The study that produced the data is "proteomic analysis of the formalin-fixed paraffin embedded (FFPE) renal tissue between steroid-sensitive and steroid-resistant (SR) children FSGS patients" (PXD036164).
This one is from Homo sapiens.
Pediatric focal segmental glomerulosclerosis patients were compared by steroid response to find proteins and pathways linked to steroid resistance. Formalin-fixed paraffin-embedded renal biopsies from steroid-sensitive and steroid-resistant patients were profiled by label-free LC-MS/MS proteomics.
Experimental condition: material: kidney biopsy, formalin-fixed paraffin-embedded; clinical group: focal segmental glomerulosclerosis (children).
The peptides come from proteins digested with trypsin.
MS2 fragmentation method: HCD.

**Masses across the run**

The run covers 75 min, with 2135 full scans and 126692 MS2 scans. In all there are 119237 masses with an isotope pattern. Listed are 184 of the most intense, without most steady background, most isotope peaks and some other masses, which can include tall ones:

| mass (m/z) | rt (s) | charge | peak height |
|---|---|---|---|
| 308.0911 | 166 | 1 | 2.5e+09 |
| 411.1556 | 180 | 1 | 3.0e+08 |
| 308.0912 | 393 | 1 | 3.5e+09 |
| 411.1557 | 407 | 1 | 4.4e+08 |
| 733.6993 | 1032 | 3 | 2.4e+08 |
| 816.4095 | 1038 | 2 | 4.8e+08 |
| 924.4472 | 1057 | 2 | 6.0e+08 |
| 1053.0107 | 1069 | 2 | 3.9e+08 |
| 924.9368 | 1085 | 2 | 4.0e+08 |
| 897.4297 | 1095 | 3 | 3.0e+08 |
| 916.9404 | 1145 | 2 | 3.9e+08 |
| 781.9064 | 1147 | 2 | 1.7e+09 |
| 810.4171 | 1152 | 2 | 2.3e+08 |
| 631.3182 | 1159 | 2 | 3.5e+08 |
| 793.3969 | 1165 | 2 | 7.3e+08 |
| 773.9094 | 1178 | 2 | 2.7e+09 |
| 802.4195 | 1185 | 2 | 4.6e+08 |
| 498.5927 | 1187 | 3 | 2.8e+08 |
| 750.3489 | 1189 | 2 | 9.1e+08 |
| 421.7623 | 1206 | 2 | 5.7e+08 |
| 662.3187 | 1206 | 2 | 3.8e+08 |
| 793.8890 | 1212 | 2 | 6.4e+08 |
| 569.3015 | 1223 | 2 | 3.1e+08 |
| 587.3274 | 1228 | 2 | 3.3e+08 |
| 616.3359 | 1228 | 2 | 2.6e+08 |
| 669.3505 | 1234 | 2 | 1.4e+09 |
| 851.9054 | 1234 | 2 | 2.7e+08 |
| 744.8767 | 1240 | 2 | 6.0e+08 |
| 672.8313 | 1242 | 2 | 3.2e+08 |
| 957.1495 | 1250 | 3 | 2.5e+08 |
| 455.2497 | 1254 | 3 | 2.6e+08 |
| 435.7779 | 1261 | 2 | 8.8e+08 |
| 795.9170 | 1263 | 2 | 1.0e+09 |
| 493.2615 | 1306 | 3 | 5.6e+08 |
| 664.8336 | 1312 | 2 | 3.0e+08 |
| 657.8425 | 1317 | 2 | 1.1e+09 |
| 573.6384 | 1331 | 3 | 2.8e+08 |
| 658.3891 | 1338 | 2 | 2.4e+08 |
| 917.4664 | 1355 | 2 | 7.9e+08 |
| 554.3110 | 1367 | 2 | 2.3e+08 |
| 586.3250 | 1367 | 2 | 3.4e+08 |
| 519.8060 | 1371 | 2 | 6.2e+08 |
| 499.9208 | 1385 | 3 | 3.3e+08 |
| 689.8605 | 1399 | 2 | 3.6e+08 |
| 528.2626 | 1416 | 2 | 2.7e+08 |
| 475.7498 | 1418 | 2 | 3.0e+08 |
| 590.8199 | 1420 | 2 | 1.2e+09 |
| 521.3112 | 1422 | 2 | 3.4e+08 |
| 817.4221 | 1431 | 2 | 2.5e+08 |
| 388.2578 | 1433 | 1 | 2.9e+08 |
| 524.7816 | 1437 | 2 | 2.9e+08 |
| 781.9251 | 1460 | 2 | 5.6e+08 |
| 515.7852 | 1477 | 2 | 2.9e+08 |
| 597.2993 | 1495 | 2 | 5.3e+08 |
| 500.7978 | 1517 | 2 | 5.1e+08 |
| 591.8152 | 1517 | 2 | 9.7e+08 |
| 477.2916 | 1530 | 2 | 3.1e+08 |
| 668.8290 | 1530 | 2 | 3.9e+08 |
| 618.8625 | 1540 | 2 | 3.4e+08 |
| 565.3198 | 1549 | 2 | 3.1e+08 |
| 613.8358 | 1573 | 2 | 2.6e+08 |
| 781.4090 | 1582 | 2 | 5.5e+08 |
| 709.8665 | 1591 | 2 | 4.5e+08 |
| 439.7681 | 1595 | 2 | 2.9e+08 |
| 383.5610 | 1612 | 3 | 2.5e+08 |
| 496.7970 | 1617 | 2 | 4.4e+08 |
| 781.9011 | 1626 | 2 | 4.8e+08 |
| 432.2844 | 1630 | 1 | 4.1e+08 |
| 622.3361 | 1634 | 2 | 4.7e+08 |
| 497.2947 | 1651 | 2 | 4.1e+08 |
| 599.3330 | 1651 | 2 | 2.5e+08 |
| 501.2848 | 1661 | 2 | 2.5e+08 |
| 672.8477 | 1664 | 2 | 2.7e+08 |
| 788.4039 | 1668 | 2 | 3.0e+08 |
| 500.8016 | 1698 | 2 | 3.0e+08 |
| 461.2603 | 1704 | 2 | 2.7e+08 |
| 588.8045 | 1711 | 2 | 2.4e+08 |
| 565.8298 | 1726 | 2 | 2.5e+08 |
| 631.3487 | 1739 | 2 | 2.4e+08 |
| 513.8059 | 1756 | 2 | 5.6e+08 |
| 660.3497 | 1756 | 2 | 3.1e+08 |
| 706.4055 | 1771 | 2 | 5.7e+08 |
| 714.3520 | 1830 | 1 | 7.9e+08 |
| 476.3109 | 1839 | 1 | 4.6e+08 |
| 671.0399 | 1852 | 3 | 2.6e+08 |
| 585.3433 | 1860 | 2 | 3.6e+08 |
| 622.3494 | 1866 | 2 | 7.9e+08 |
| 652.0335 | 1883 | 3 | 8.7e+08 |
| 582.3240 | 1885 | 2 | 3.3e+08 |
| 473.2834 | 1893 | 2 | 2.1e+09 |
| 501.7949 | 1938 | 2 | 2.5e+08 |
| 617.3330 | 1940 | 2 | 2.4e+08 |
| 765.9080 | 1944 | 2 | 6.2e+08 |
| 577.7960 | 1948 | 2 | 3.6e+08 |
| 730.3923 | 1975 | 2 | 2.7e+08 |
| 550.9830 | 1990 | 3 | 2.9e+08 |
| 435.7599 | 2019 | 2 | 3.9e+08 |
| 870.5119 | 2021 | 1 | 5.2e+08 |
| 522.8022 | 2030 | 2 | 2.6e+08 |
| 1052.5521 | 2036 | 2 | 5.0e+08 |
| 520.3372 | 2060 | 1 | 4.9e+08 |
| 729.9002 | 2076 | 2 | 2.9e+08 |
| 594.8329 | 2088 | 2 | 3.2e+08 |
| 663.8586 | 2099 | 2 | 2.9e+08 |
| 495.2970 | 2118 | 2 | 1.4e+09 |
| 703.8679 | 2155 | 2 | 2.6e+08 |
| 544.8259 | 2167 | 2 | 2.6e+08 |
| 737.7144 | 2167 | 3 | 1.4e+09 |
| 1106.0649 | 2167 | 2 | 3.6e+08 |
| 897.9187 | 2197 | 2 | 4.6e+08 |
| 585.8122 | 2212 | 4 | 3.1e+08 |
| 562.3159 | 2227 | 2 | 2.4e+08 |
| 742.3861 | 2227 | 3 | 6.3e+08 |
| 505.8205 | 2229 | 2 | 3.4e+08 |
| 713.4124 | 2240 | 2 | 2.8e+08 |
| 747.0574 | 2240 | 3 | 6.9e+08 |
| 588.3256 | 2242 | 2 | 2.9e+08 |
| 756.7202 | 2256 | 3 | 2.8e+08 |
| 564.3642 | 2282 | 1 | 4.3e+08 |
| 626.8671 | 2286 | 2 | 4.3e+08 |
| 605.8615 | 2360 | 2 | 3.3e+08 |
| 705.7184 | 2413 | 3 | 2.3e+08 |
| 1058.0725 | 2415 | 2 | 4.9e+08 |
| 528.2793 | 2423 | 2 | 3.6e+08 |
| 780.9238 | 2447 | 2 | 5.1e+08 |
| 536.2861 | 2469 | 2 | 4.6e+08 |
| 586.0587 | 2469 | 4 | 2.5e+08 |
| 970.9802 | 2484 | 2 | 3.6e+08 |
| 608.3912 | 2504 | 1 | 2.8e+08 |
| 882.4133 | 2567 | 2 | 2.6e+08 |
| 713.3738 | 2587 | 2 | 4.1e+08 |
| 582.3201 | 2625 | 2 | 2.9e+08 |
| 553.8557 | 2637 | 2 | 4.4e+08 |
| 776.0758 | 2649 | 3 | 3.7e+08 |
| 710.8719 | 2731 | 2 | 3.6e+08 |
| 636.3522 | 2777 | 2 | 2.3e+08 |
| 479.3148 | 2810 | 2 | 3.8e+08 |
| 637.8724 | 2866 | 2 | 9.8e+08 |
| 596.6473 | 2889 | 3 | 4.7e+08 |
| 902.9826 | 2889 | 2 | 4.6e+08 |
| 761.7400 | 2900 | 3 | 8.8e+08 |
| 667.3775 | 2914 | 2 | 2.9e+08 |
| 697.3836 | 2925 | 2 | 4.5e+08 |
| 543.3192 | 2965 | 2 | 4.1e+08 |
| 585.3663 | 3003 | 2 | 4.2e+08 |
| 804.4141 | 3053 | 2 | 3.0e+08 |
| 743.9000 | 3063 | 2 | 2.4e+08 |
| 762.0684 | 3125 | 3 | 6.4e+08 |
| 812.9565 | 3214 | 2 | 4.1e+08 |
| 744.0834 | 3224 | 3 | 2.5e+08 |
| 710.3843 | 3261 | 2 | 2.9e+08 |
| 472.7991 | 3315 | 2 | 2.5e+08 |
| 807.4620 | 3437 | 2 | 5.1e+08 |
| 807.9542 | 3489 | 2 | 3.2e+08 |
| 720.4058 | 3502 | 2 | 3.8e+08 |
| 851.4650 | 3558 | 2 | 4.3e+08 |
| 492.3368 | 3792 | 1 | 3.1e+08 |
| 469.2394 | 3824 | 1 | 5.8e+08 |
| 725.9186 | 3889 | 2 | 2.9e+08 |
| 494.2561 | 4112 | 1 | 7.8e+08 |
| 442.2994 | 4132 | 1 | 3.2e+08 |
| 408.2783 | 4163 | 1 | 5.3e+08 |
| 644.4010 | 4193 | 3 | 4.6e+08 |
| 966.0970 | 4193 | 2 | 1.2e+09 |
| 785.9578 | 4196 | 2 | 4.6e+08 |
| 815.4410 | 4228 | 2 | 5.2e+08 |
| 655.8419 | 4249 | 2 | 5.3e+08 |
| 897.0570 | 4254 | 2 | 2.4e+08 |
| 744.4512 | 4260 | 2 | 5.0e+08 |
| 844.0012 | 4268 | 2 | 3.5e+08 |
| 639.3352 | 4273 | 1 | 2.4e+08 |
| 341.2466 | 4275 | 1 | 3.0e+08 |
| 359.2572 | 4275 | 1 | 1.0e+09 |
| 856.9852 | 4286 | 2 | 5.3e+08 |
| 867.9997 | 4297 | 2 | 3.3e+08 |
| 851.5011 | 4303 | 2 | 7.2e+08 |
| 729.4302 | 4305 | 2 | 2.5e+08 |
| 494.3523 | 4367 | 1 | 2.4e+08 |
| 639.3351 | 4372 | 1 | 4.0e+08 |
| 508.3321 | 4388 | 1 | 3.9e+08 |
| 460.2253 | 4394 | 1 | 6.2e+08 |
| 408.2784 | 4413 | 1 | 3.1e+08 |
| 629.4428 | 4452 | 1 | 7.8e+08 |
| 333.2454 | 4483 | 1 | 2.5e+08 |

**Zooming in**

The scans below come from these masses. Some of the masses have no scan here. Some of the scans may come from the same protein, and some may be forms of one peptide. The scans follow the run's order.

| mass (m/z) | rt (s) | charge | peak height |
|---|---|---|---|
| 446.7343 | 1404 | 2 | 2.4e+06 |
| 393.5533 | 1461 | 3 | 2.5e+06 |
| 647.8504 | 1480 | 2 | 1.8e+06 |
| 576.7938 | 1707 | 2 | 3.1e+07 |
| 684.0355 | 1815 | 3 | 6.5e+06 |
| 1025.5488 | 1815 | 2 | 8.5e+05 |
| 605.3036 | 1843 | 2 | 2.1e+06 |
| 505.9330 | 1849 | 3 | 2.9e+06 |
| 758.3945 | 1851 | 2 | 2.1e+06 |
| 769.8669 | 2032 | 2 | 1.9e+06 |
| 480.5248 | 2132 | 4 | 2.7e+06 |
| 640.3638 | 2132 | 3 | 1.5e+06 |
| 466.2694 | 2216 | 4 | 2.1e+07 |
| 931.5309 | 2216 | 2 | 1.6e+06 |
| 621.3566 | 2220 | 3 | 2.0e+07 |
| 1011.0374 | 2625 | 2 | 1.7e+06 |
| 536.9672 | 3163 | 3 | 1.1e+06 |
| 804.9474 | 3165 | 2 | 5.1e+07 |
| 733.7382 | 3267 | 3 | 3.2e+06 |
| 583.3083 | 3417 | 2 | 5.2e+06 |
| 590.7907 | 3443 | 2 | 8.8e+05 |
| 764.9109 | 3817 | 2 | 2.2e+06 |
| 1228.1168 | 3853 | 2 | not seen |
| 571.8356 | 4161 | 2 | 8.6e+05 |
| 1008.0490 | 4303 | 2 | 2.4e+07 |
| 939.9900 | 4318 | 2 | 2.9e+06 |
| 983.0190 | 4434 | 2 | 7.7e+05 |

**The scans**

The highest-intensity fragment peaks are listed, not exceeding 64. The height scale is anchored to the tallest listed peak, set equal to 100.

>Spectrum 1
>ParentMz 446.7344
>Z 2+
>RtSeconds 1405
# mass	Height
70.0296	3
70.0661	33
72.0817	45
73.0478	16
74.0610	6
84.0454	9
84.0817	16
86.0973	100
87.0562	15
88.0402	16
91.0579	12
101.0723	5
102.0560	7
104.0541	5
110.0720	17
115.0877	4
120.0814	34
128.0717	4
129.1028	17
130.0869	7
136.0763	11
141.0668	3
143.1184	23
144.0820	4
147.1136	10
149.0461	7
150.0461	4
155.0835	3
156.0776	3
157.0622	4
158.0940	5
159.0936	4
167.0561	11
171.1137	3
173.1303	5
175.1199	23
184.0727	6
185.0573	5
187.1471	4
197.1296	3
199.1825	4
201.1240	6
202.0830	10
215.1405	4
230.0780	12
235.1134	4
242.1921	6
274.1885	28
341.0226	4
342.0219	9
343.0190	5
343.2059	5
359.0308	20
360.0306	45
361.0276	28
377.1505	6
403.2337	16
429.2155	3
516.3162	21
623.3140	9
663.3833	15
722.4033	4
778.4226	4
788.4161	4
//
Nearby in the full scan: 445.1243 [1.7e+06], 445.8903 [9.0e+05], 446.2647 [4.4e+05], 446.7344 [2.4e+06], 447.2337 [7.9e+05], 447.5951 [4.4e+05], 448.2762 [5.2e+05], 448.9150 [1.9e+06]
Best match: NDFLEVR
Confidence in the match: 99%
Other contenders: nothing close
Peak labels: {"imm L/I": 86.0973, "imm V": 72.0817, "imm F": 120.0814, "y2": 274.1885, "y1": 175.1199, "y4": 516.3162, "y3": 403.2337, "imm D": 88.0402, "a1": 87.0562, "y5": 663.3833, "b2": 230.0780, "a2": 202.0830, "imm E-H2O": 84.0454, "imm E": 102.0560, "b3": 377.1505, "y1-NH3": 158.0940, "y6": 778.4226}

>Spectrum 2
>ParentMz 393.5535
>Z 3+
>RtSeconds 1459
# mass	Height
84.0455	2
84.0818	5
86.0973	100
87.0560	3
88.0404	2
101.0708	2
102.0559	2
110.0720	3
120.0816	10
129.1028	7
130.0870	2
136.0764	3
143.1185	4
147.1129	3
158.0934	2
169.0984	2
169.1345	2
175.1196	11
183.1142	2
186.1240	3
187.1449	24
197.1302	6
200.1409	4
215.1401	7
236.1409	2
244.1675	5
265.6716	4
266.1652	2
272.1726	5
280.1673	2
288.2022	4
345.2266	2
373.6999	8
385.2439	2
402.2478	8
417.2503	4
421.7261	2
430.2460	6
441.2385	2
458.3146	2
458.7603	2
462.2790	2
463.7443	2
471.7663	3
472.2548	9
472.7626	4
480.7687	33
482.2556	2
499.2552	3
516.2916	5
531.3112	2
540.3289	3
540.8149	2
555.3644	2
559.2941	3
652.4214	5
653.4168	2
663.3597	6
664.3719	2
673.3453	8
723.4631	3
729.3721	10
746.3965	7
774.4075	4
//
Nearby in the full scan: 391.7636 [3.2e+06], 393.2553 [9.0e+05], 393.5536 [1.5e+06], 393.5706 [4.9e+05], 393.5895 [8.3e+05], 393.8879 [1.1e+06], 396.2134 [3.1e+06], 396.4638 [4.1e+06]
Best match: ITLM(+57.02)FNNLR
Confidence in the match: 25%
Other contenders: (+57.02)-ITLMFNNLR (5%)
These differ only in where the modification sits.
Peak labels for the first candidate: {"imm L/I": 86.0973, "a2": 187.1449, "y1": 175.1196, "imm F": 120.0816, "y3": 402.2478, "b2": 215.1401, "b5": 663.3597, "b2-H2O": 197.1302, "b4": 516.2916, "y2": 288.2022, "y4-NH3": 499.2552, "imm N": 87.0560, "y1-NH3": 158.0934}

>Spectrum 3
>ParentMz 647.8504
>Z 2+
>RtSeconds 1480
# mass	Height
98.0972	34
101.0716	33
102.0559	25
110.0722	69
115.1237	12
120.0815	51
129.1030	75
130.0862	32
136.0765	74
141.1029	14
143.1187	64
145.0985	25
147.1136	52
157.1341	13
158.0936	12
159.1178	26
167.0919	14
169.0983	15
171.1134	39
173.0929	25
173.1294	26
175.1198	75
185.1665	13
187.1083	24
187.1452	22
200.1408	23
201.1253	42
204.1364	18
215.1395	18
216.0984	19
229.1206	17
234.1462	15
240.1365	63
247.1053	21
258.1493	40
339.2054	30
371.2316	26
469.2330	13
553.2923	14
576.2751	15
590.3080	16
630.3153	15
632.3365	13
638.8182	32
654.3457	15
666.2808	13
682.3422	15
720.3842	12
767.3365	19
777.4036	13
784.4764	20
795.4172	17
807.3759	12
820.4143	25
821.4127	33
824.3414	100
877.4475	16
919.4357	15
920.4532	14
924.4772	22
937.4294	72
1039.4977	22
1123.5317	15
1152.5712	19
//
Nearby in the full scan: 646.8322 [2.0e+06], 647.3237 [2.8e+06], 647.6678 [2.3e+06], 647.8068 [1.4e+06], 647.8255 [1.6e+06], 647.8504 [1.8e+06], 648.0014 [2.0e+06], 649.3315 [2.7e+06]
Best match: K(+14.02)LDELYGTWR
Confidence in the match: 75%
Other contenders: nothing close
Peak labels: {"y1": 175.1198, "imm Y": 136.0765, "b3": 371.2316, "imm E": 102.0559, "y7": 924.4772, "y8": 1039.4977, "y9": 1152.5712, "y6": 795.4172, "y5": 682.3422, "y6-H2O": 777.4036, "a1": 115.1237, "y1-NH3": 158.0936}

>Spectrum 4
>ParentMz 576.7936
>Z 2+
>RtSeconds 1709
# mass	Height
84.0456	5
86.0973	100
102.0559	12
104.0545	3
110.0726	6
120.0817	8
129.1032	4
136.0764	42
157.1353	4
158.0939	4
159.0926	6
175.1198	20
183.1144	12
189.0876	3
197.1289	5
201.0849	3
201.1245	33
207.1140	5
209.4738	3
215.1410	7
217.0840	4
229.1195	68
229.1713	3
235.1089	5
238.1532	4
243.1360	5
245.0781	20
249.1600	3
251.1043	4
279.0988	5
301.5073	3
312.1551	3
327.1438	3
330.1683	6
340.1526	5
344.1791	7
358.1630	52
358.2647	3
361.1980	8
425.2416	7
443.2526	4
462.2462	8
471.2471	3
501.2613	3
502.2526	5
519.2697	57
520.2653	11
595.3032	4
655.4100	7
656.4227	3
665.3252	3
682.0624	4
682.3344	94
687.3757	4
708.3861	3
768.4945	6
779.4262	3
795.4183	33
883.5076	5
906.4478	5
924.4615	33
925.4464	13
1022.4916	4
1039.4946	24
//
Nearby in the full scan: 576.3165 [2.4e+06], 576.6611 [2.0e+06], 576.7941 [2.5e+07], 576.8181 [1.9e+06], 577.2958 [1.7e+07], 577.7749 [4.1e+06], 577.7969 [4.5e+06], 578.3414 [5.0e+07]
Best match: LDELYGTWR
Confidence in the match: 99%
Other contenders: nothing close
Peak labels: {"imm L/I": 86.0973, "y5": 682.3344, "b2": 229.1195, "y4": 519.2697, "b3": 358.1630, "imm Y": 136.0764, "y7": 924.4615, "y6": 795.4183, "a2": 201.1245, "y8": 1039.4946, "y1": 175.1198, "DE internal": 245.0781, "imm E": 102.0559, "y2": 361.1980, "y3": 462.2462, "EL-CO internal": 215.1410, "a3": 330.1683, "imm W": 159.0926, "b3-H2O": 340.1526, "y7-H2O": 906.4478, "EL internal": 243.1360, "imm E-H2O": 84.0456, "y1-NH3": 158.0939, "DE-CO internal": 217.0840, "a4": 443.2526, "b4": 471.2471, "y4-H2O": 501.2613}

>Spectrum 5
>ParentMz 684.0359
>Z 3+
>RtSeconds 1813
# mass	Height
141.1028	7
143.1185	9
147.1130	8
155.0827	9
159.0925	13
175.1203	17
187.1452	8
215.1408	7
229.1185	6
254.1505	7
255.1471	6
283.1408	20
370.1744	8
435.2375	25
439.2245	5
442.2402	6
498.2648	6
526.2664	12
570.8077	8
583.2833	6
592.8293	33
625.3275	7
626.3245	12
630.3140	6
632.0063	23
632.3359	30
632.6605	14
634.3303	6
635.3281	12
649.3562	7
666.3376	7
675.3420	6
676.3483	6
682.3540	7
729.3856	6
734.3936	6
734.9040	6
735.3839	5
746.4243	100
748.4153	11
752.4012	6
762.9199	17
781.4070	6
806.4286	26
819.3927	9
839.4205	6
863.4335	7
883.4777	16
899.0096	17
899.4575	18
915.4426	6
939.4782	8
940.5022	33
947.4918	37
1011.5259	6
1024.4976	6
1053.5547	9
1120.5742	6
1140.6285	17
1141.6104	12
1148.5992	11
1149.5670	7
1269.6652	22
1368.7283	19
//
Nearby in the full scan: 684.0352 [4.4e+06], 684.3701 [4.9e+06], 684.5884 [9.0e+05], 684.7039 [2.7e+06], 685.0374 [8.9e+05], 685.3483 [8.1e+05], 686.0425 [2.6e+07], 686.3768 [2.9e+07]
Best match: (+57.02)-VPGQSGVVESIGHPTLPYR
Confidence in the match: 90%
Other contenders: nothing close
Peak labels: {"y6": 746.4243, "y18 2+": 947.4918, "y8": 940.5022, "y5-NH3": 632.3359, "y15 2+": 806.4286, "y3": 435.2375, "y11": 1269.6652, "PGQ internal": 283.1408, "y12": 1368.7283, "y10": 1140.6285, "y1": 175.1203, "y14 2+": 762.9199, "y7": 883.4777, "b5": 526.2664, "y11 2+": 635.3281, "y11-H2O 2+": 626.3245, "PG internal": 155.0827, "y10 2+": 570.8077, "TL-CO internal": 187.1452, "PGQS internal": 370.1744, "TL internal": 215.1408, "b12-H2O": 1149.5670, "y5": 649.3562, "b7": 682.3540, "b2": 254.1505, "y12-NH3 2+": 676.3483, "a5": 498.2648, "y7 2+": 442.2402, "b6": 583.2833, "b8": 781.4070, "y6-NH3": 729.3856, "VE internal": 229.1185, "y13 2+": 734.3936, "b4": 439.2245}

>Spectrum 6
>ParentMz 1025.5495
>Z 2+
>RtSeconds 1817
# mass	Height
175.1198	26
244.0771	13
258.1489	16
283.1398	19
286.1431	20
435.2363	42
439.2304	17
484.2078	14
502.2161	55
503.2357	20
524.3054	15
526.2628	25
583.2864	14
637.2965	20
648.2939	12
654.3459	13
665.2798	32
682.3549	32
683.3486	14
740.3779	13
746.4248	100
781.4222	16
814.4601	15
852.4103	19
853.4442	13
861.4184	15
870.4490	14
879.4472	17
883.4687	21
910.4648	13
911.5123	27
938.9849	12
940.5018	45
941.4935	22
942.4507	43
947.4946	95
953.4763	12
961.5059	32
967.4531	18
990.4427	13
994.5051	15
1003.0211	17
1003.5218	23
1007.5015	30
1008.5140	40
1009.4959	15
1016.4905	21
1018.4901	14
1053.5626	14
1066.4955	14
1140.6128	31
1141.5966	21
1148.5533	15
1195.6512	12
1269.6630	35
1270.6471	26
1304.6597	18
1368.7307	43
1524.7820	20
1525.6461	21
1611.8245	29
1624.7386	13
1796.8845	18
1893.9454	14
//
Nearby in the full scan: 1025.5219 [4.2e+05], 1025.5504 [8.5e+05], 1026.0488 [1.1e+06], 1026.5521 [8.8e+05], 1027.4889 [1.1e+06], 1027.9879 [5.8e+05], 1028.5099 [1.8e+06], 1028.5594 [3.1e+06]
The same neutral mass as scan 5, in a different charge state and at about the same time. The peaks in common include scan 5's y1, y3, y6, y8, y10, y11, y12 and y18 2+.
Best match: (+57.02)-VPGQSGVVESIGHPTLPYR
Confidence in the match: 90%
Other contenders: nothing close
Peak labels: {"y6": 746.4248, "y18 2+": 947.4946, "y8": 940.5018, "y12": 1368.7307, "y3": 435.2363, "y11": 1269.6630, "b7": 682.3549, "y10": 1140.6128, "y1": 175.1198, "b5": 526.2628, "PGQ internal": 283.1398, "b13": 1304.6597, "b4": 439.2304, "b8": 781.4222, "b6": 583.2864, "y16 2+": 870.4490, "b9": 910.4648, "y18-NH3 2+": 938.9849}

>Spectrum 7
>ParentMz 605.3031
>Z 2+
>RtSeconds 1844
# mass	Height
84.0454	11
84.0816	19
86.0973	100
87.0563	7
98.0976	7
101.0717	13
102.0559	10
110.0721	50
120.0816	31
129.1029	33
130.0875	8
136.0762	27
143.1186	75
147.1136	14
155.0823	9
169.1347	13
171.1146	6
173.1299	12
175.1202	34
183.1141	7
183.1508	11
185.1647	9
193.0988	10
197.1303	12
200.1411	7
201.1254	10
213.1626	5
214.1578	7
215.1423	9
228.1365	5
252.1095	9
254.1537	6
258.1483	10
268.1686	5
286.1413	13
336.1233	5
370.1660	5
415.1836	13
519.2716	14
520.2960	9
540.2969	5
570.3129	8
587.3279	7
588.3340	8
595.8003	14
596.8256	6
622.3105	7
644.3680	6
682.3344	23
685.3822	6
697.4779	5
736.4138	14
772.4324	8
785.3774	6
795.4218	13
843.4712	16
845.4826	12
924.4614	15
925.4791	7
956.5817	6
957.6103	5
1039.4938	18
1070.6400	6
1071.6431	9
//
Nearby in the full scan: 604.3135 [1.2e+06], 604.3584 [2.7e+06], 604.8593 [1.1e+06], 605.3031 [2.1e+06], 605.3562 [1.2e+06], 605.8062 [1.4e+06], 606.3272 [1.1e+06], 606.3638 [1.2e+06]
Compared with scan 4, the neutral mass is about 57.02 Da heavier. The peaks in common include that scan's y1, y4, y5, y6, y7 and y8. Shifted by that mass: scan 4's b2 to 286.1413, b3 to 415.1836.
Best match: (+57.02)-LDELYGTWR
Confidence in the match: 85%
Other contenders: nothing close
Peak labels: {"imm L/I": 86.0973, "a1": 143.1186, "y1": 175.1202, "imm Y": 136.0762, "y5": 682.3344, "y8": 1039.4938, "y7": 924.4614, "y4": 519.2716, "b3": 415.1836, "b2": 286.1413, "y6": 795.4218, "imm E-H2O": 84.0454, "imm E": 102.0559, "a2": 258.1483, "b1": 171.1146}

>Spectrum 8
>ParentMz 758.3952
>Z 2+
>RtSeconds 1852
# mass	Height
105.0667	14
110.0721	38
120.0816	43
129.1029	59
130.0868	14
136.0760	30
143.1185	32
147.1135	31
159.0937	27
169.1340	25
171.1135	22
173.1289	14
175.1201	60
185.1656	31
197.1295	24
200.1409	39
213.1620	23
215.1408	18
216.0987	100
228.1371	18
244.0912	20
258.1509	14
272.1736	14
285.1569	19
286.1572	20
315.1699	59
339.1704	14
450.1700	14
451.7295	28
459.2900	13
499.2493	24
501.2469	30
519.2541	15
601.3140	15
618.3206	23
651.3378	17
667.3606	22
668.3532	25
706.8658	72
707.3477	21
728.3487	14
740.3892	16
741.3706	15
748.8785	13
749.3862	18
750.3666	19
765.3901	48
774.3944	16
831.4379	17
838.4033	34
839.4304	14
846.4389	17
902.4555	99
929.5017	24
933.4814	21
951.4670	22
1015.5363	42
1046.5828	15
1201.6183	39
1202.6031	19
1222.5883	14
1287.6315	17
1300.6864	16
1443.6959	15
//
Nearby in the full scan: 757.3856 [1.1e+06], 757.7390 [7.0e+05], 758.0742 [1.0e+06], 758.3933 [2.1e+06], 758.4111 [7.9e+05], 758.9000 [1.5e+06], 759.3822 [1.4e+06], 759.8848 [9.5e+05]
Best match: SQVWIHFVTNER
Confidence in the match: 99%
Other contenders: nothing close
Peak labels: {"b2": 216.0987, "y7": 902.4555, "y1": 175.1201, "b3": 315.1699, "y6": 765.3901, "imm F": 120.0816, "y8": 1015.5363, "y9": 1201.6183, "QV-CO internal": 200.1409, "imm H": 110.0721, "b4": 501.2469, "y7 2+": 451.7295, "imm W": 159.0937, "y5": 618.3206, "VW internal": 286.1572, "parent-H2O 2+": 749.3862, "QV internal": 228.1371, "y10": 1300.6864, "y9 2+": 601.3140, "y4": 519.2541}

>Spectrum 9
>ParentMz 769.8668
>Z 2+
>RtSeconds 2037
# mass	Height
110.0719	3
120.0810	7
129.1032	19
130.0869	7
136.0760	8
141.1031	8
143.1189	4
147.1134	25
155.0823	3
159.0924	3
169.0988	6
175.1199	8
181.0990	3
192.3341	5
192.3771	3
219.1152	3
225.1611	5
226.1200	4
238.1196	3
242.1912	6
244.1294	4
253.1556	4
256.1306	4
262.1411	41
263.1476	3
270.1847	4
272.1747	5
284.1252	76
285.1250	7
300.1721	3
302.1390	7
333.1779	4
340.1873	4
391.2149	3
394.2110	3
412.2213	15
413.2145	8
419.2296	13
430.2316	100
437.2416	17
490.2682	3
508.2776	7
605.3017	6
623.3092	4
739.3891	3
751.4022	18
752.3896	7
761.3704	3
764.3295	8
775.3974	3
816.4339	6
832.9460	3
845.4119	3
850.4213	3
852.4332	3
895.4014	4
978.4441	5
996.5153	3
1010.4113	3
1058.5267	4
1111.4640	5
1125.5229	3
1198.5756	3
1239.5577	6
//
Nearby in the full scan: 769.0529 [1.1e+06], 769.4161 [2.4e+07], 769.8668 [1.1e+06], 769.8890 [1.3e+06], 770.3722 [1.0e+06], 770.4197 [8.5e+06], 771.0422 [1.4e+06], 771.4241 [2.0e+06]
Best match: LWNFTEEEVSER
Confidence in the match: 90%
Other contenders: nothing close
Peak labels: {"y1": 175.1199, "imm F": 120.0810, "y10": 1239.5577, "a2": 272.1747, "y8": 978.4441, "y9": 1125.5229, "y4": 490.2682, "b2": 300.1721, "imm W": 159.0924}

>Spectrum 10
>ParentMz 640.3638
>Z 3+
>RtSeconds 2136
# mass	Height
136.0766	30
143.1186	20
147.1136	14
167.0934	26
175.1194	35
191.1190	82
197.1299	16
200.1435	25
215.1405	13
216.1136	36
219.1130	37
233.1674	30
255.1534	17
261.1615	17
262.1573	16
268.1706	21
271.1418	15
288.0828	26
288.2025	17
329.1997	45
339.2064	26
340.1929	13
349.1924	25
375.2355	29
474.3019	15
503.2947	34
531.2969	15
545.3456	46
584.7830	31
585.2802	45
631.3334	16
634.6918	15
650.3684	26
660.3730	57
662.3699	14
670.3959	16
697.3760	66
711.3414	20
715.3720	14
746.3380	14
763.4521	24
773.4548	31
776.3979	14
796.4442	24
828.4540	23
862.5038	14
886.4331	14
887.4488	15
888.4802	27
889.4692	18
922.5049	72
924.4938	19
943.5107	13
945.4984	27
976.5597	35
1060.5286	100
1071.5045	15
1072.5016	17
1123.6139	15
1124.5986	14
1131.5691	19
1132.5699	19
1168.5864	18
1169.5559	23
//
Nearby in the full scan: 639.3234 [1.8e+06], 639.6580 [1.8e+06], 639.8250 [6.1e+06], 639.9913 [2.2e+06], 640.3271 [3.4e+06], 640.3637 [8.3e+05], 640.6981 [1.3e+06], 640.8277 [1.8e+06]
Best match: APIRPDIVNFVH(+57.02)TNLR
Confidence in the match: 90%
Other contenders: nothing close
Peak labels: {"y5": 697.3760, "y1": 175.1194, "b9": 976.5597, "y4": 503.2947, "b6": 650.3684, "y5 2+": 349.1924, "y6": 796.4442, "b7": 763.4521, "b5 2+": 268.1706, "y2": 288.2025, "parent-NH3 3+": 634.6918, "b10": 1123.6139, "b8": 862.5038, "y7": 943.5107}

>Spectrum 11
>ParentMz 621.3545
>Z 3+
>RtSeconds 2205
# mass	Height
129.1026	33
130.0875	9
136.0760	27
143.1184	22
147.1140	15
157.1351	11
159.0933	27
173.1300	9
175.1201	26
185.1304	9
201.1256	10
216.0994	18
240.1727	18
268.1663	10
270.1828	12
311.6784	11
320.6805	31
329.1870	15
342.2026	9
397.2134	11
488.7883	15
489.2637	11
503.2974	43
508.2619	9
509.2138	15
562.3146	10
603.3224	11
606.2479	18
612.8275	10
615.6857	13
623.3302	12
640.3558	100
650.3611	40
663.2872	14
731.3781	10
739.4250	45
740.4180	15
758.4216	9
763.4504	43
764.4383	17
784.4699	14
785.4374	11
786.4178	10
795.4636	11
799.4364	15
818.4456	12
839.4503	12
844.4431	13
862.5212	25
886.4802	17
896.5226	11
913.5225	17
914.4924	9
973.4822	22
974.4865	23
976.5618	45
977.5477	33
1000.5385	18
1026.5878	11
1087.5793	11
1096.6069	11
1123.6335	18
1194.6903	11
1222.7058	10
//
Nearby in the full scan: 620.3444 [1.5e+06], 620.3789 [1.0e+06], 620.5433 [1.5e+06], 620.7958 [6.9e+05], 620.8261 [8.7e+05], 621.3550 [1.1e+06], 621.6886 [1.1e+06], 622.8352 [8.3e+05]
Against scan 10, the neutral mass is about 57.03 Da lighter. Shared peaks include that scan's b6, b7, b8, b9, b10, y1 and y4. Moved by the same mass, divided by the ion's charge: that scan's y5 to 640.3558, y5 2+ to 320.6805, y6 to 739.4250.
Best match: APIRPDIVNFVHTNLR
Confidence in the match: 99%
Other contenders: nothing close
Peak labels: {"y5": 640.3558, "y6": 739.4250, "b9": 976.5618, "y4": 503.2974, "b7": 763.4504, "b6": 650.3611, "y5 2+": 320.6805, "y1": 175.1201, "b8": 862.5212, "TN internal": 216.0994, "y8": 1000.5385, "b10": 1123.6335, "b9 2+": 488.7883, "parent-NH3 3+": 615.6857, "y5-NH3": 623.3302, "y5-H2O 2+": 311.6784, "y10-H2O": 1194.6903, "b10 2+": 562.3146, "b11": 1222.7058}

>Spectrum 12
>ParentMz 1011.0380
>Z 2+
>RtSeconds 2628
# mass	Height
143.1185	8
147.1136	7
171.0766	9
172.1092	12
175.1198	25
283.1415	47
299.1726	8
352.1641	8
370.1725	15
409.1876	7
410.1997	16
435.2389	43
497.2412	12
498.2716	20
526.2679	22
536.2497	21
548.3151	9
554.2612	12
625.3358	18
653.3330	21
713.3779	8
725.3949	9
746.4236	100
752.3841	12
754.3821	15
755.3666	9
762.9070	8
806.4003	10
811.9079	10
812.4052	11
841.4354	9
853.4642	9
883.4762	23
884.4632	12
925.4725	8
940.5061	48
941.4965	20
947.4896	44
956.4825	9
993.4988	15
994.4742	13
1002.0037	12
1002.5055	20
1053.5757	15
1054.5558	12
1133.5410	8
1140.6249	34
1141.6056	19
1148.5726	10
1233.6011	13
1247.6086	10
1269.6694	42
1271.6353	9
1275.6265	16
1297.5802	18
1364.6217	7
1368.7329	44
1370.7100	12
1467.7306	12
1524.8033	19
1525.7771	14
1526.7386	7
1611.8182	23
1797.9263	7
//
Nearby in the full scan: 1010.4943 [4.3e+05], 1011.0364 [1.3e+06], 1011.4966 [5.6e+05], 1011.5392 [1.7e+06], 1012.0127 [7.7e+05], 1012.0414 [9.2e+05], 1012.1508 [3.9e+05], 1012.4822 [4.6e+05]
Relative to scan 6, this peptide measures about 29.02 Da lighter. The peaks in common include that scan's y1, y3, y6, y8, y10, y11, y12 and y18 2+. Shifted by that mass: that scan's b4 to 410.1997, b5 to 497.2412, b6 to 554.2612, b7 to 653.3330, b8 to 752.3841.
Best match: (+27.99)-VPGQSGVVESIGHPTLPYR
Confidence in the match: 90%
Other contenders: nothing close
Peak labels: {"y6": 746.4236, "y8": 940.5061, "PGQ internal": 283.1415, "y18 2+": 947.4896, "y12": 1368.7329, "y3": 435.2389, "y11": 1269.6694, "y10": 1140.6249, "y1": 175.1198, "y7": 883.4762, "y15": 1611.8182, "b7": 653.3330, "b6-H2O": 536.2497, "parent-NH3 2+": 1002.5055, "y14": 1524.8033, "b4": 410.1997, "b13": 1275.6265, "y9": 1053.5757, "PGQS internal": 370.1725, "b5": 497.2412, "b8": 752.3841, "b6": 554.2612, "parent-H2O 2+": 1002.0037, "y4": 548.3151, "y13-H2O 2+": 725.3949, "y14 2+": 762.9070}

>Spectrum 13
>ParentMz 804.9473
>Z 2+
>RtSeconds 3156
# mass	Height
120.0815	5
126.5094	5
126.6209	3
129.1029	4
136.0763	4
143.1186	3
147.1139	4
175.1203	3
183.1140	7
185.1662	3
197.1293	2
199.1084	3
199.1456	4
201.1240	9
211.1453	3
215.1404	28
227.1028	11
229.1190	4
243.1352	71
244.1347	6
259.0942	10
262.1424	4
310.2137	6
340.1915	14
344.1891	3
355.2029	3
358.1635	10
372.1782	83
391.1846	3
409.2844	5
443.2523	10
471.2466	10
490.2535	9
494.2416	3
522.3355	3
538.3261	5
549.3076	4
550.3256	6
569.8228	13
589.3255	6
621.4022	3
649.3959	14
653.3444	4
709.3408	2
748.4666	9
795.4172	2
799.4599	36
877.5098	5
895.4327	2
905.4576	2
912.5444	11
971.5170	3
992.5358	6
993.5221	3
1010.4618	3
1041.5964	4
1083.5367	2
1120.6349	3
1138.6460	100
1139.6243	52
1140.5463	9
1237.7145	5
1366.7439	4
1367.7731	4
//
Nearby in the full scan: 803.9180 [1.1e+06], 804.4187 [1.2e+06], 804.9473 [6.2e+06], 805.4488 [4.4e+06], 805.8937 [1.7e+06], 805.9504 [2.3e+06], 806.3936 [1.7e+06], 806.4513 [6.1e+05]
Best match: IEEVPELPLVVEDK
Confidence in the match: 99%
Other contenders: nothing close
Peak labels: {"y10": 1138.6460, "b3": 372.1782, "b2": 243.1352, "y7": 799.4599, "a2": 215.1404, "PELPLV internal": 649.3959, "PEL internal": 340.1915, "y10 2+": 569.8228, "PE internal": 227.1028, "y8": 912.5444, "EEV internal": 358.1635, "EE internal": 259.0942, "a4": 443.2523, "b4": 471.2466, "y4": 490.2535, "EV-CO internal": 201.1240, "y2-H2O": 244.1347, "y5": 589.3255, "PLV internal": 310.2137, "PELPL internal": 550.3256, "PLVV internal": 409.2844, "y11": 1237.7145, "PLVVE internal": 538.3261, "y1": 147.1139, "y9": 1041.5964, "y12": 1366.7439, "VV internal": 199.1456, "y2": 262.1424, "EV internal": 229.1190, "y1-H2O": 129.1029, "a3": 344.1891, "y3": 391.1846, "y10-H2O": 1120.6349, "PE-CO internal": 199.1084, "LP internal": 211.1453, "VP internal": 197.1293}

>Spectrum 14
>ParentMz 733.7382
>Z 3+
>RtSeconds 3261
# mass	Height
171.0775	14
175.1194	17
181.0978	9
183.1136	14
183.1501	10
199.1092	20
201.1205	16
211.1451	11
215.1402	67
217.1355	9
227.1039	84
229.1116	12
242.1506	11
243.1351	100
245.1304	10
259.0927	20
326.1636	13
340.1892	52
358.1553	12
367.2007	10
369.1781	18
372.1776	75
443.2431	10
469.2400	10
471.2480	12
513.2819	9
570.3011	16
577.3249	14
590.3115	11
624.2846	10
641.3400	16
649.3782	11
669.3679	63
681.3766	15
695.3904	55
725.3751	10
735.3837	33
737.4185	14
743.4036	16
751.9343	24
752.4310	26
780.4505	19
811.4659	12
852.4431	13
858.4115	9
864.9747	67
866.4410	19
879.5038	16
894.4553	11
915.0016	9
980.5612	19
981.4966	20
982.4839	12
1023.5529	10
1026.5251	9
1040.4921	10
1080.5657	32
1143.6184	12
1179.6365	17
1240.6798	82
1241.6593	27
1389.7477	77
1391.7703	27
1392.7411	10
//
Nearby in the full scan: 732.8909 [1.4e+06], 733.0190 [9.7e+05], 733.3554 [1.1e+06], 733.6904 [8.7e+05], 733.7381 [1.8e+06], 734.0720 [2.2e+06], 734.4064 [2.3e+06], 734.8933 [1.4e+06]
Compared with scan 13, this peptide measures about 590.31 Da heavier. Shared peaks include scan 13's b2, b3 and b4. Moved by the same mass: that scan's y1 to 737.4185 (y6 here), y2 to 852.4431 (y7 here), y3 to 981.4966 (y8 here), y4 to 1080.5657 (y9 here), y5 to 1179.6365 (y10 here).
Best match: IEEVPELPLVVEDK(+14.02)VEGYK
Confidence in the match: 60%
Other contenders: IEEVPELPLVVEDKVE(+14.02)GYK (25%)
These differ only in where the modification sits.
Peak labels for the first candidate: {"b2": 243.1351, "PE internal": 227.1039, "y12": 1389.7477, "b3": 372.1776, "y15 2+": 864.9747, "a2": 215.1402, "y12 2+": 695.3904, "PEL internal": 340.1892, "y9": 1080.5657, "y13 2+ isotope": 752.4310, "y13 2+": 751.9343, "PE-CO internal": 199.1092, "EE internal": 259.0927, "y8": 981.4966, "y10": 1179.6365, "y13-NH3 2+": 743.4036, "y6": 737.4185, "y7": 852.4431, "b4": 471.2480, "LP internal": 211.1451, "y10 2+": 590.3115, "LP-CO internal": 183.1501, "y3": 367.2007}

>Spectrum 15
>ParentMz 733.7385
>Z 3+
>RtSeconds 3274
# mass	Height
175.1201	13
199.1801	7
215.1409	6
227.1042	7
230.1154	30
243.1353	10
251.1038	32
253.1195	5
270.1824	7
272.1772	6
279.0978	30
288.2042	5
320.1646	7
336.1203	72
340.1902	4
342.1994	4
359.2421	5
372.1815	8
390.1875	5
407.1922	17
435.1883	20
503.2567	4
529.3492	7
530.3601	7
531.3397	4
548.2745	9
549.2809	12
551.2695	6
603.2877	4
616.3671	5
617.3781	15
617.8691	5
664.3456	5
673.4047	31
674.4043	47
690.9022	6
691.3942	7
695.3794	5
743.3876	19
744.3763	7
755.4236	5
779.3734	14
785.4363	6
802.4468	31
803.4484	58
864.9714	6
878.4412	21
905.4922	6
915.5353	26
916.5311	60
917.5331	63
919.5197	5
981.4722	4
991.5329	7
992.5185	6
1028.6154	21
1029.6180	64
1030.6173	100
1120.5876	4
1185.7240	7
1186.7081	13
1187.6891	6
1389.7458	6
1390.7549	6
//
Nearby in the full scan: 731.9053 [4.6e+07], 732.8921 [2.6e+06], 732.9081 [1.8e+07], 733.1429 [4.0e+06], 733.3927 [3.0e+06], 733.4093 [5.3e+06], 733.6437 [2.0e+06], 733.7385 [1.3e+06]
Best match: no peptide assigned

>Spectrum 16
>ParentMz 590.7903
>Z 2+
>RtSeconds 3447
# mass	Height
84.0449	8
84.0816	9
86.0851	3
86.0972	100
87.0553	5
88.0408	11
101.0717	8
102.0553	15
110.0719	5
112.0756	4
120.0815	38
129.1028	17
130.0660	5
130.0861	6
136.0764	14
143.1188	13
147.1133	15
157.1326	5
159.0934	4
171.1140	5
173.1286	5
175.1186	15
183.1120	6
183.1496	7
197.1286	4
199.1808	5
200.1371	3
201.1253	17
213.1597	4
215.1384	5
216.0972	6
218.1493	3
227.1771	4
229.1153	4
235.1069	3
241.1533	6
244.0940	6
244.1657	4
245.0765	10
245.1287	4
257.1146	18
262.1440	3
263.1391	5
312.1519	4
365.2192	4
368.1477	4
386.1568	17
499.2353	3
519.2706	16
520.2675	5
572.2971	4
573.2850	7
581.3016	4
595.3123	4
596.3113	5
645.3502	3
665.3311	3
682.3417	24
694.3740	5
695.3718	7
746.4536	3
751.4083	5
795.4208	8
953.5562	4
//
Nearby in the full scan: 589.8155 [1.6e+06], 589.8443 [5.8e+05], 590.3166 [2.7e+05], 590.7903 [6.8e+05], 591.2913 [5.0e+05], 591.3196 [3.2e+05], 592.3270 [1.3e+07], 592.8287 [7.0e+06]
Against scan 4, this peptide measures about 27.99 Da heavier. Recurring here: scan 4's y1, y4, y5 and y6. Shifted by that mass: scan 4's b2 to 257.1146, b3 to 386.1568, b4 to 499.2353.
Best match: (+27.99)-LDELYGTWR
Confidence in the match: 85%
Other contenders: nothing close
Peak labels: {"imm L/I": 86.0972, "y5": 682.3417, "b2": 257.1146, "b3": 386.1568, "y4": 519.2706, "y1": 175.1186, "imm E": 102.0553, "imm Y": 136.0764, "imm D": 88.0408, "imm E-H2O": 84.0449, "y6": 795.4208, "b3-H2O": 368.1477, "imm W": 159.0934, "a2": 229.1153, "b4": 499.2353}

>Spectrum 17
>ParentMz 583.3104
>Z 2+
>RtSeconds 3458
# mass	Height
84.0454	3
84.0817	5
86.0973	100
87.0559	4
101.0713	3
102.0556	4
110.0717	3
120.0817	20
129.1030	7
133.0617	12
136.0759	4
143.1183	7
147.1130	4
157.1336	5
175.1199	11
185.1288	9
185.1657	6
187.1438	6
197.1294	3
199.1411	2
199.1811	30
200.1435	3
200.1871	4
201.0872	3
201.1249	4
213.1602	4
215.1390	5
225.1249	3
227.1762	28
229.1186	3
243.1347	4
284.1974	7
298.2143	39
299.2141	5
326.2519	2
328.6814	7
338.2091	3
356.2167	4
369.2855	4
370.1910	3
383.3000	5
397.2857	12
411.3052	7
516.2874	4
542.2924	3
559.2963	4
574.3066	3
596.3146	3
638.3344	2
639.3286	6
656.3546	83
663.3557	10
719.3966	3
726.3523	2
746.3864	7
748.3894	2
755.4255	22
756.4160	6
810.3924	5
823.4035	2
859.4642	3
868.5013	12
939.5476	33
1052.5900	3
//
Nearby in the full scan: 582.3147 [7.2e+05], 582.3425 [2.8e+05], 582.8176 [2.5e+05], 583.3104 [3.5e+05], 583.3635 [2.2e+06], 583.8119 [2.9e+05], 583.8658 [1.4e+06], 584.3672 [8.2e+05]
Best match: (+27.99)-ITLM(+15.99)FNNLR
Confidence in the match: 60%
Other contenders: nothing close
Peak labels: {"imm L/I": 86.0973, "imm F": 120.0817, "y1": 175.1199, "y5": 663.3557, "y6": 810.3924, "a2": 215.1390, "imm N": 87.0559, "y4": 516.2874, "b2": 243.1347, "b3": 356.2167, "b2-H2O": 225.1249, "b3-H2O": 338.2091, "parent-H2O 2+": 574.3066}

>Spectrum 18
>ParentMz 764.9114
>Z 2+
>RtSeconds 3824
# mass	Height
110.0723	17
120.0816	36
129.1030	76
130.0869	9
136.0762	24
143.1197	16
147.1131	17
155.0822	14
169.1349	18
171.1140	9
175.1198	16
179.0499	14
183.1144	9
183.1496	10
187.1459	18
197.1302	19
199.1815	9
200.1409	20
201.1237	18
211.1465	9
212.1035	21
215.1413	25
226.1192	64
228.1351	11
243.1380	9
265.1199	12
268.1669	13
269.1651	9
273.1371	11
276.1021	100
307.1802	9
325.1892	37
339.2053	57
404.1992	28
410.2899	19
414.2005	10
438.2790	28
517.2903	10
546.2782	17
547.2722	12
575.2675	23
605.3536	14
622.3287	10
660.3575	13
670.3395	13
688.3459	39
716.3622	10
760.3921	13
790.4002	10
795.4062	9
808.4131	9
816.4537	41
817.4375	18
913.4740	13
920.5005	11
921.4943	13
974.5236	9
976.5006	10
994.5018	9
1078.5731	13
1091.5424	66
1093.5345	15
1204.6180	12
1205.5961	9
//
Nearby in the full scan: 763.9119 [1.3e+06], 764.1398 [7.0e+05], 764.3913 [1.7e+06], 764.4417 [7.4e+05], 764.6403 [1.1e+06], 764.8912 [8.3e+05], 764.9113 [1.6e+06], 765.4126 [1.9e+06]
Best match: VPQLPGFSWIKPC(+57.02)
Confidence in the match: 99%
Other contenders: nothing close
Peak labels: {"y2": 276.1021, "y9": 1091.5424, "PQL internal": 339.2053, "PGFSWI internal": 688.3459, "b3": 325.1892, "imm F": 120.0816, "y3": 404.1992, "b4": 438.2790, "PGFSW internal": 575.2675, "b2": 197.1302, "a2": 169.1349, "y9 2+": 546.2782, "y1": 179.0499, "LPG internal": 268.1669, "y10": 1204.6180, "y6": 790.4002, "y4": 517.2903, "b3-H2O": 307.1802, "y8": 994.5018}

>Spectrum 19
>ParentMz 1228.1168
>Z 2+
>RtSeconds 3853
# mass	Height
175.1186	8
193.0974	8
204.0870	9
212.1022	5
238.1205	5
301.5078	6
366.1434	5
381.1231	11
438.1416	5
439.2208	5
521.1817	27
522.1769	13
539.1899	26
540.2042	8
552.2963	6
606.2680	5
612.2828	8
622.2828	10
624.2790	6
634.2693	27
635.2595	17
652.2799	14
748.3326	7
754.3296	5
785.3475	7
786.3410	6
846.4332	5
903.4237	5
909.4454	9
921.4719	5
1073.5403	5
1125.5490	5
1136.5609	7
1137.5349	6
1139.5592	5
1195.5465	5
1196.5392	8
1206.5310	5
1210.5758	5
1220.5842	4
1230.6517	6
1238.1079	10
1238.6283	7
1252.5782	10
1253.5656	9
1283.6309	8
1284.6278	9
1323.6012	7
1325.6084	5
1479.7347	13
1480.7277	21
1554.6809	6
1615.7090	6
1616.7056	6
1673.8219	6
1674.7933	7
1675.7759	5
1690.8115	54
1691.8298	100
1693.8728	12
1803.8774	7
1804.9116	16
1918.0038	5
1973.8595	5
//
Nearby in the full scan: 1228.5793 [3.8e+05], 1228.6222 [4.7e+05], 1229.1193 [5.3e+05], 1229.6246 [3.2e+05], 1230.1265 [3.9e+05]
Best match: (+57.02)-YC(+57.02)GTLLPNPVFSQNNELYLR
Confidence in the match: 40%
Other contenders: nothing close
Peak labels: {"b4-H2O": 521.1817, "b5-H2O": 634.2693, "b4": 539.1899, "y12 isotope": 1480.7277, "b5": 652.2799, "y12": 1479.7347, "b2": 381.1231, "y10 isotope": 1284.6278, "y1": 175.1186, "a1": 193.0974, "y10": 1283.6309, "y9": 1136.5609, "y14-NH3": 1673.8219, "a5": 624.2790, "b3": 438.1416, "y7": 921.4719}

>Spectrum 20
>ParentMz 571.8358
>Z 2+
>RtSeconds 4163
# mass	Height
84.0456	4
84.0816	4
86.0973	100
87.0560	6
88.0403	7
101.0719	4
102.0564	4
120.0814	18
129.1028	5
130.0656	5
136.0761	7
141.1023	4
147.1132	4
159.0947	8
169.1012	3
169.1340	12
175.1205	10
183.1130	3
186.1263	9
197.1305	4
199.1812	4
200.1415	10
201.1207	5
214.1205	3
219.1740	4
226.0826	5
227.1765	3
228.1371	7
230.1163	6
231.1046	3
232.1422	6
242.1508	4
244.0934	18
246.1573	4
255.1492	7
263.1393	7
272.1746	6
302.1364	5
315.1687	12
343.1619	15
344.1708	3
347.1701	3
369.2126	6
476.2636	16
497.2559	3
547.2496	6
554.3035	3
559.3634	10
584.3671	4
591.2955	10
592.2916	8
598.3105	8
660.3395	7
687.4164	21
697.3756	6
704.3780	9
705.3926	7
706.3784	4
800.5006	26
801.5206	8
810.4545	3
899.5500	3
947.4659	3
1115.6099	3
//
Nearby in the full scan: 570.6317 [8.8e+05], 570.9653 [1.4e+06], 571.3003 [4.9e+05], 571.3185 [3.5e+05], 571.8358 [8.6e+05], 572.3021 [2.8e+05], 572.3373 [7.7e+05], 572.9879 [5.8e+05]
Best match: (+27.99)-TNVIQSLLAR
Confidence in the match: 85%
Other contenders: nothing close
Peak labels: {"imm L/I": 86.0973, "y7": 800.5006, "y6": 687.4164, "b2": 244.0934, "b3": 343.1619, "a3": 315.1687, "y5": 559.3634, "y1": 175.1205, "imm N": 87.0560, "b2-H2O": 226.0826, "imm Q-NH3": 84.0456, "imm Q": 101.0719, "y2": 246.1573, "LL-CO internal": 199.1812, "a1": 102.0564, "IQ internal": 242.1508, "NV internal": 214.1205, "LL internal": 227.1765}

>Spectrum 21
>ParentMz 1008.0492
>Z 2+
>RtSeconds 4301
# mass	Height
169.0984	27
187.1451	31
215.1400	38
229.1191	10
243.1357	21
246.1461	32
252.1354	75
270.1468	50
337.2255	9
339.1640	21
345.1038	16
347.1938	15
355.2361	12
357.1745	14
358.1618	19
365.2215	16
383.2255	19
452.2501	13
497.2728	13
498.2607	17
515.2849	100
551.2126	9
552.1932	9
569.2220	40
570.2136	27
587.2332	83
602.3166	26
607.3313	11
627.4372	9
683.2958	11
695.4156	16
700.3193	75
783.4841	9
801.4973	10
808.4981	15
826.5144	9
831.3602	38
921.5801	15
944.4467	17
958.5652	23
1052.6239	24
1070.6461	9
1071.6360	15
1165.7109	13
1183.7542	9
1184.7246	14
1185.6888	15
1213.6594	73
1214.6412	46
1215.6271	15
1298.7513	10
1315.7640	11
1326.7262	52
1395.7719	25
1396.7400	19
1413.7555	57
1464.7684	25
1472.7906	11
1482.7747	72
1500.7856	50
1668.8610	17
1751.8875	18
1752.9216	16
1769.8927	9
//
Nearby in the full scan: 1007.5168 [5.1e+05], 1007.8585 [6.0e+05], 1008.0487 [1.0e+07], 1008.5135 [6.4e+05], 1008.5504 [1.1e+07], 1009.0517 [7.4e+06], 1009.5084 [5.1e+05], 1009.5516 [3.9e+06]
Best match: unassigned

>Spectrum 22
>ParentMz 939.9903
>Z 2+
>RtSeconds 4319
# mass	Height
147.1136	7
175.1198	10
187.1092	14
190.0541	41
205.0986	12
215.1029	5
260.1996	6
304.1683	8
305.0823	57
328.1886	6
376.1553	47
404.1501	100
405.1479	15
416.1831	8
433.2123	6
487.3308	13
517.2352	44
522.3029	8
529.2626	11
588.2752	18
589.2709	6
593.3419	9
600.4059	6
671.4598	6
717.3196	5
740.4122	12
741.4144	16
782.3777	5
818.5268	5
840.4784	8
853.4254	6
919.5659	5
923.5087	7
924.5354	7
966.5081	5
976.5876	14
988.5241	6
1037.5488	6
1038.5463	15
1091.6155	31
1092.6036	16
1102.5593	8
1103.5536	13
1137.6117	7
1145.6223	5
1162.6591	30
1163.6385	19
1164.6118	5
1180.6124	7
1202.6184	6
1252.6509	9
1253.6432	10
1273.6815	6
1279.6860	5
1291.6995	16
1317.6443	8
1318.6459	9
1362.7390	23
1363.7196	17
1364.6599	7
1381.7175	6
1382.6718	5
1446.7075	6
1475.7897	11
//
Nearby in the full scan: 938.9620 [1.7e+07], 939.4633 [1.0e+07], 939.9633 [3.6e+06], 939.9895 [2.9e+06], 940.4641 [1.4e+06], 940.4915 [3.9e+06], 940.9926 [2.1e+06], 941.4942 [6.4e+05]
Best match: (+27.99)-TTANLAVDVIASSFGQTR
Confidence in the match: 40%
Other contenders: nothing close
Peak labels: {"b5": 529.2626, "b13-H2O": 1253.6432, "y1": 175.1198, "b4": 416.1831, "y11": 1180.6124, "y8": 853.4254, "y9": 966.5081, "y7": 782.3777, "y12": 1279.6860}

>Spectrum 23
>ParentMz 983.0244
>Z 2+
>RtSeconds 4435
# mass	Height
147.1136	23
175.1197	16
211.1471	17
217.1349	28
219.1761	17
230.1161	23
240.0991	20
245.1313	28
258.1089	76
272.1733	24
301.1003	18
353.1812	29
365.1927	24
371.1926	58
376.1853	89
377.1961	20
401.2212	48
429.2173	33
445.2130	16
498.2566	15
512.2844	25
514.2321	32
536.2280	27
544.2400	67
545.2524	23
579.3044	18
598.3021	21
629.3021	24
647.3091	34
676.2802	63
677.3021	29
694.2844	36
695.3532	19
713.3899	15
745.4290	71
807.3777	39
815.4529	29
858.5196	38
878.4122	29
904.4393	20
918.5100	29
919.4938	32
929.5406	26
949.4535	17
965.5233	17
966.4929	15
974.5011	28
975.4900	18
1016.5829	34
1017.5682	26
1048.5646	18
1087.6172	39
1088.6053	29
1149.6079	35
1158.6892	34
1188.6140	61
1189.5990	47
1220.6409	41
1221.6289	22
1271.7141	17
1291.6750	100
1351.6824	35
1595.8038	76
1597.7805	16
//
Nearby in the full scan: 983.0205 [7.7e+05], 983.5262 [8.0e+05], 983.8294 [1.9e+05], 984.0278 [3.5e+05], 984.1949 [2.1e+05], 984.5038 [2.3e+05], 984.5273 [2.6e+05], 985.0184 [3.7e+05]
Best match: (+27.99)-YAIC(+57.02)SALAASALPALVMSK
Confidence in the match: 90%
Other contenders: nothing close
Peak labels: {"b3": 376.1853, "y7": 745.4290, "b6-H2O": 676.2802, "y11": 1087.6172, "b7": 807.3777, "y8": 858.5196, "b6": 694.2844, "y10": 1016.5829, "b8": 878.4122, "parent-NH3 2+": 974.5011, "b4": 536.2280, "y9": 929.5406, "AAS internal": 230.1161, "y1": 147.1136, "b9": 949.4535, "y13": 1271.7141}

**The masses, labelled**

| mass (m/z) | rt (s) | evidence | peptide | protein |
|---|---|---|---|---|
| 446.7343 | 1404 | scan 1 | NDFLEVR | CUBN (or a close relative) |
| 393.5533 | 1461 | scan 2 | ITLM(+57.02)FNNLR (only a guess) | CUBN, if the peptide is right |
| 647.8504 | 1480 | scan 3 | K(+14.02)LDELYGTWR (uncertain) | RPL4, if the peptide is right |
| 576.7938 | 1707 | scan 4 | LDELYGTWR | RPL4 |
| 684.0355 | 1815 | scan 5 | (+57.02)-VPGQSGVVESIGHPTLPYR | CUBN |
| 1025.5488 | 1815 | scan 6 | (+57.02)-VPGQSGVVESIGHPTLPYR | CUBN |
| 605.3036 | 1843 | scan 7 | (+57.02)-LDELYGTWR | RPL4 |
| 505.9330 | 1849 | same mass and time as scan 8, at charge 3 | SQVWIHFVTNER | CUBN |
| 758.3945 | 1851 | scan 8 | SQVWIHFVTNER | CUBN |
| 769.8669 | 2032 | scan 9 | LWNFTEEEVSER | ODR4 |
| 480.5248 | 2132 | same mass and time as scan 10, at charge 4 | APIRPDIVNFVH(+57.02)TNLR | RPL4 |
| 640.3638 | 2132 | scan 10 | APIRPDIVNFVH(+57.02)TNLR | RPL4 |
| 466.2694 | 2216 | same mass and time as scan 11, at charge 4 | APIRPDIVNFVHTNLR | RPL4 |
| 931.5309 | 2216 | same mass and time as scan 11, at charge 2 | APIRPDIVNFVHTNLR | RPL4 |
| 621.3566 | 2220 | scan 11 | APIRPDIVNFVHTNLR | RPL4 |
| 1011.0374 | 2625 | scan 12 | (+27.99)-VPGQSGVVESIGHPTLPYR | CUBN |
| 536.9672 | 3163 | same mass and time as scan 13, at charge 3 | IEEVPELPLVVEDK | RPL4 |
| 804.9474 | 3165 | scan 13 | IEEVPELPLVVEDK | RPL4 |
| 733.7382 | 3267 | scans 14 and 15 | IEEVPELPLVVEDK(+14.02)VEGYK (site uncertain) | RPL4 |
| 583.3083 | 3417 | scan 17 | (+27.99)-ITLM(+15.99)FNNLR (uncertain) | CUBN, if the peptide is right |
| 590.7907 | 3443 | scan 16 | (+27.99)-LDELYGTWR | RPL4 |
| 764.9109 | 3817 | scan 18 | VPQLPGFSWIKPC(+57.02) | ARG2 |
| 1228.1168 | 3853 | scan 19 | (+57.02)-YC(+57.02)GTLLPNPVFSQNNELYLR (only a guess) | CUBN, if the peptide is right |
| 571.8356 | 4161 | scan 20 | (+27.99)-TNVIQSLLAR | SACM1L |
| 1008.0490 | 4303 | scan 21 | not assigned | - |
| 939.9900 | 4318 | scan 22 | (+27.99)-TTANLAVDVIASSFGQTR (only a guess) | ARG2, if the peptide is right |
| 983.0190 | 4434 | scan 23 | (+27.99)-YAIC(+57.02)SALAASALPALVMSK | RPL4 |

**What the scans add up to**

- Scans 1, 5, 6, 8 and 12: 3 peptides of Cubilin (CUBN, O60494). These scans cover residues 2340-2358, 2663-2674 and 3450-3456 of its 3623 residues. 1 of the peptides could also come from a close relative. Scans 2, 17 and 19 may belong here too.
- Scans 4, 7, 10, 11, 13, 14, 16 and 23: 5 peptides of Large ribosomal subunit protein uL4 (RPL4, P36578). These scans cover residues 30-45, 122-140, 144-162 and 260-268 of its 427 residues. Scan 3 may belong here too.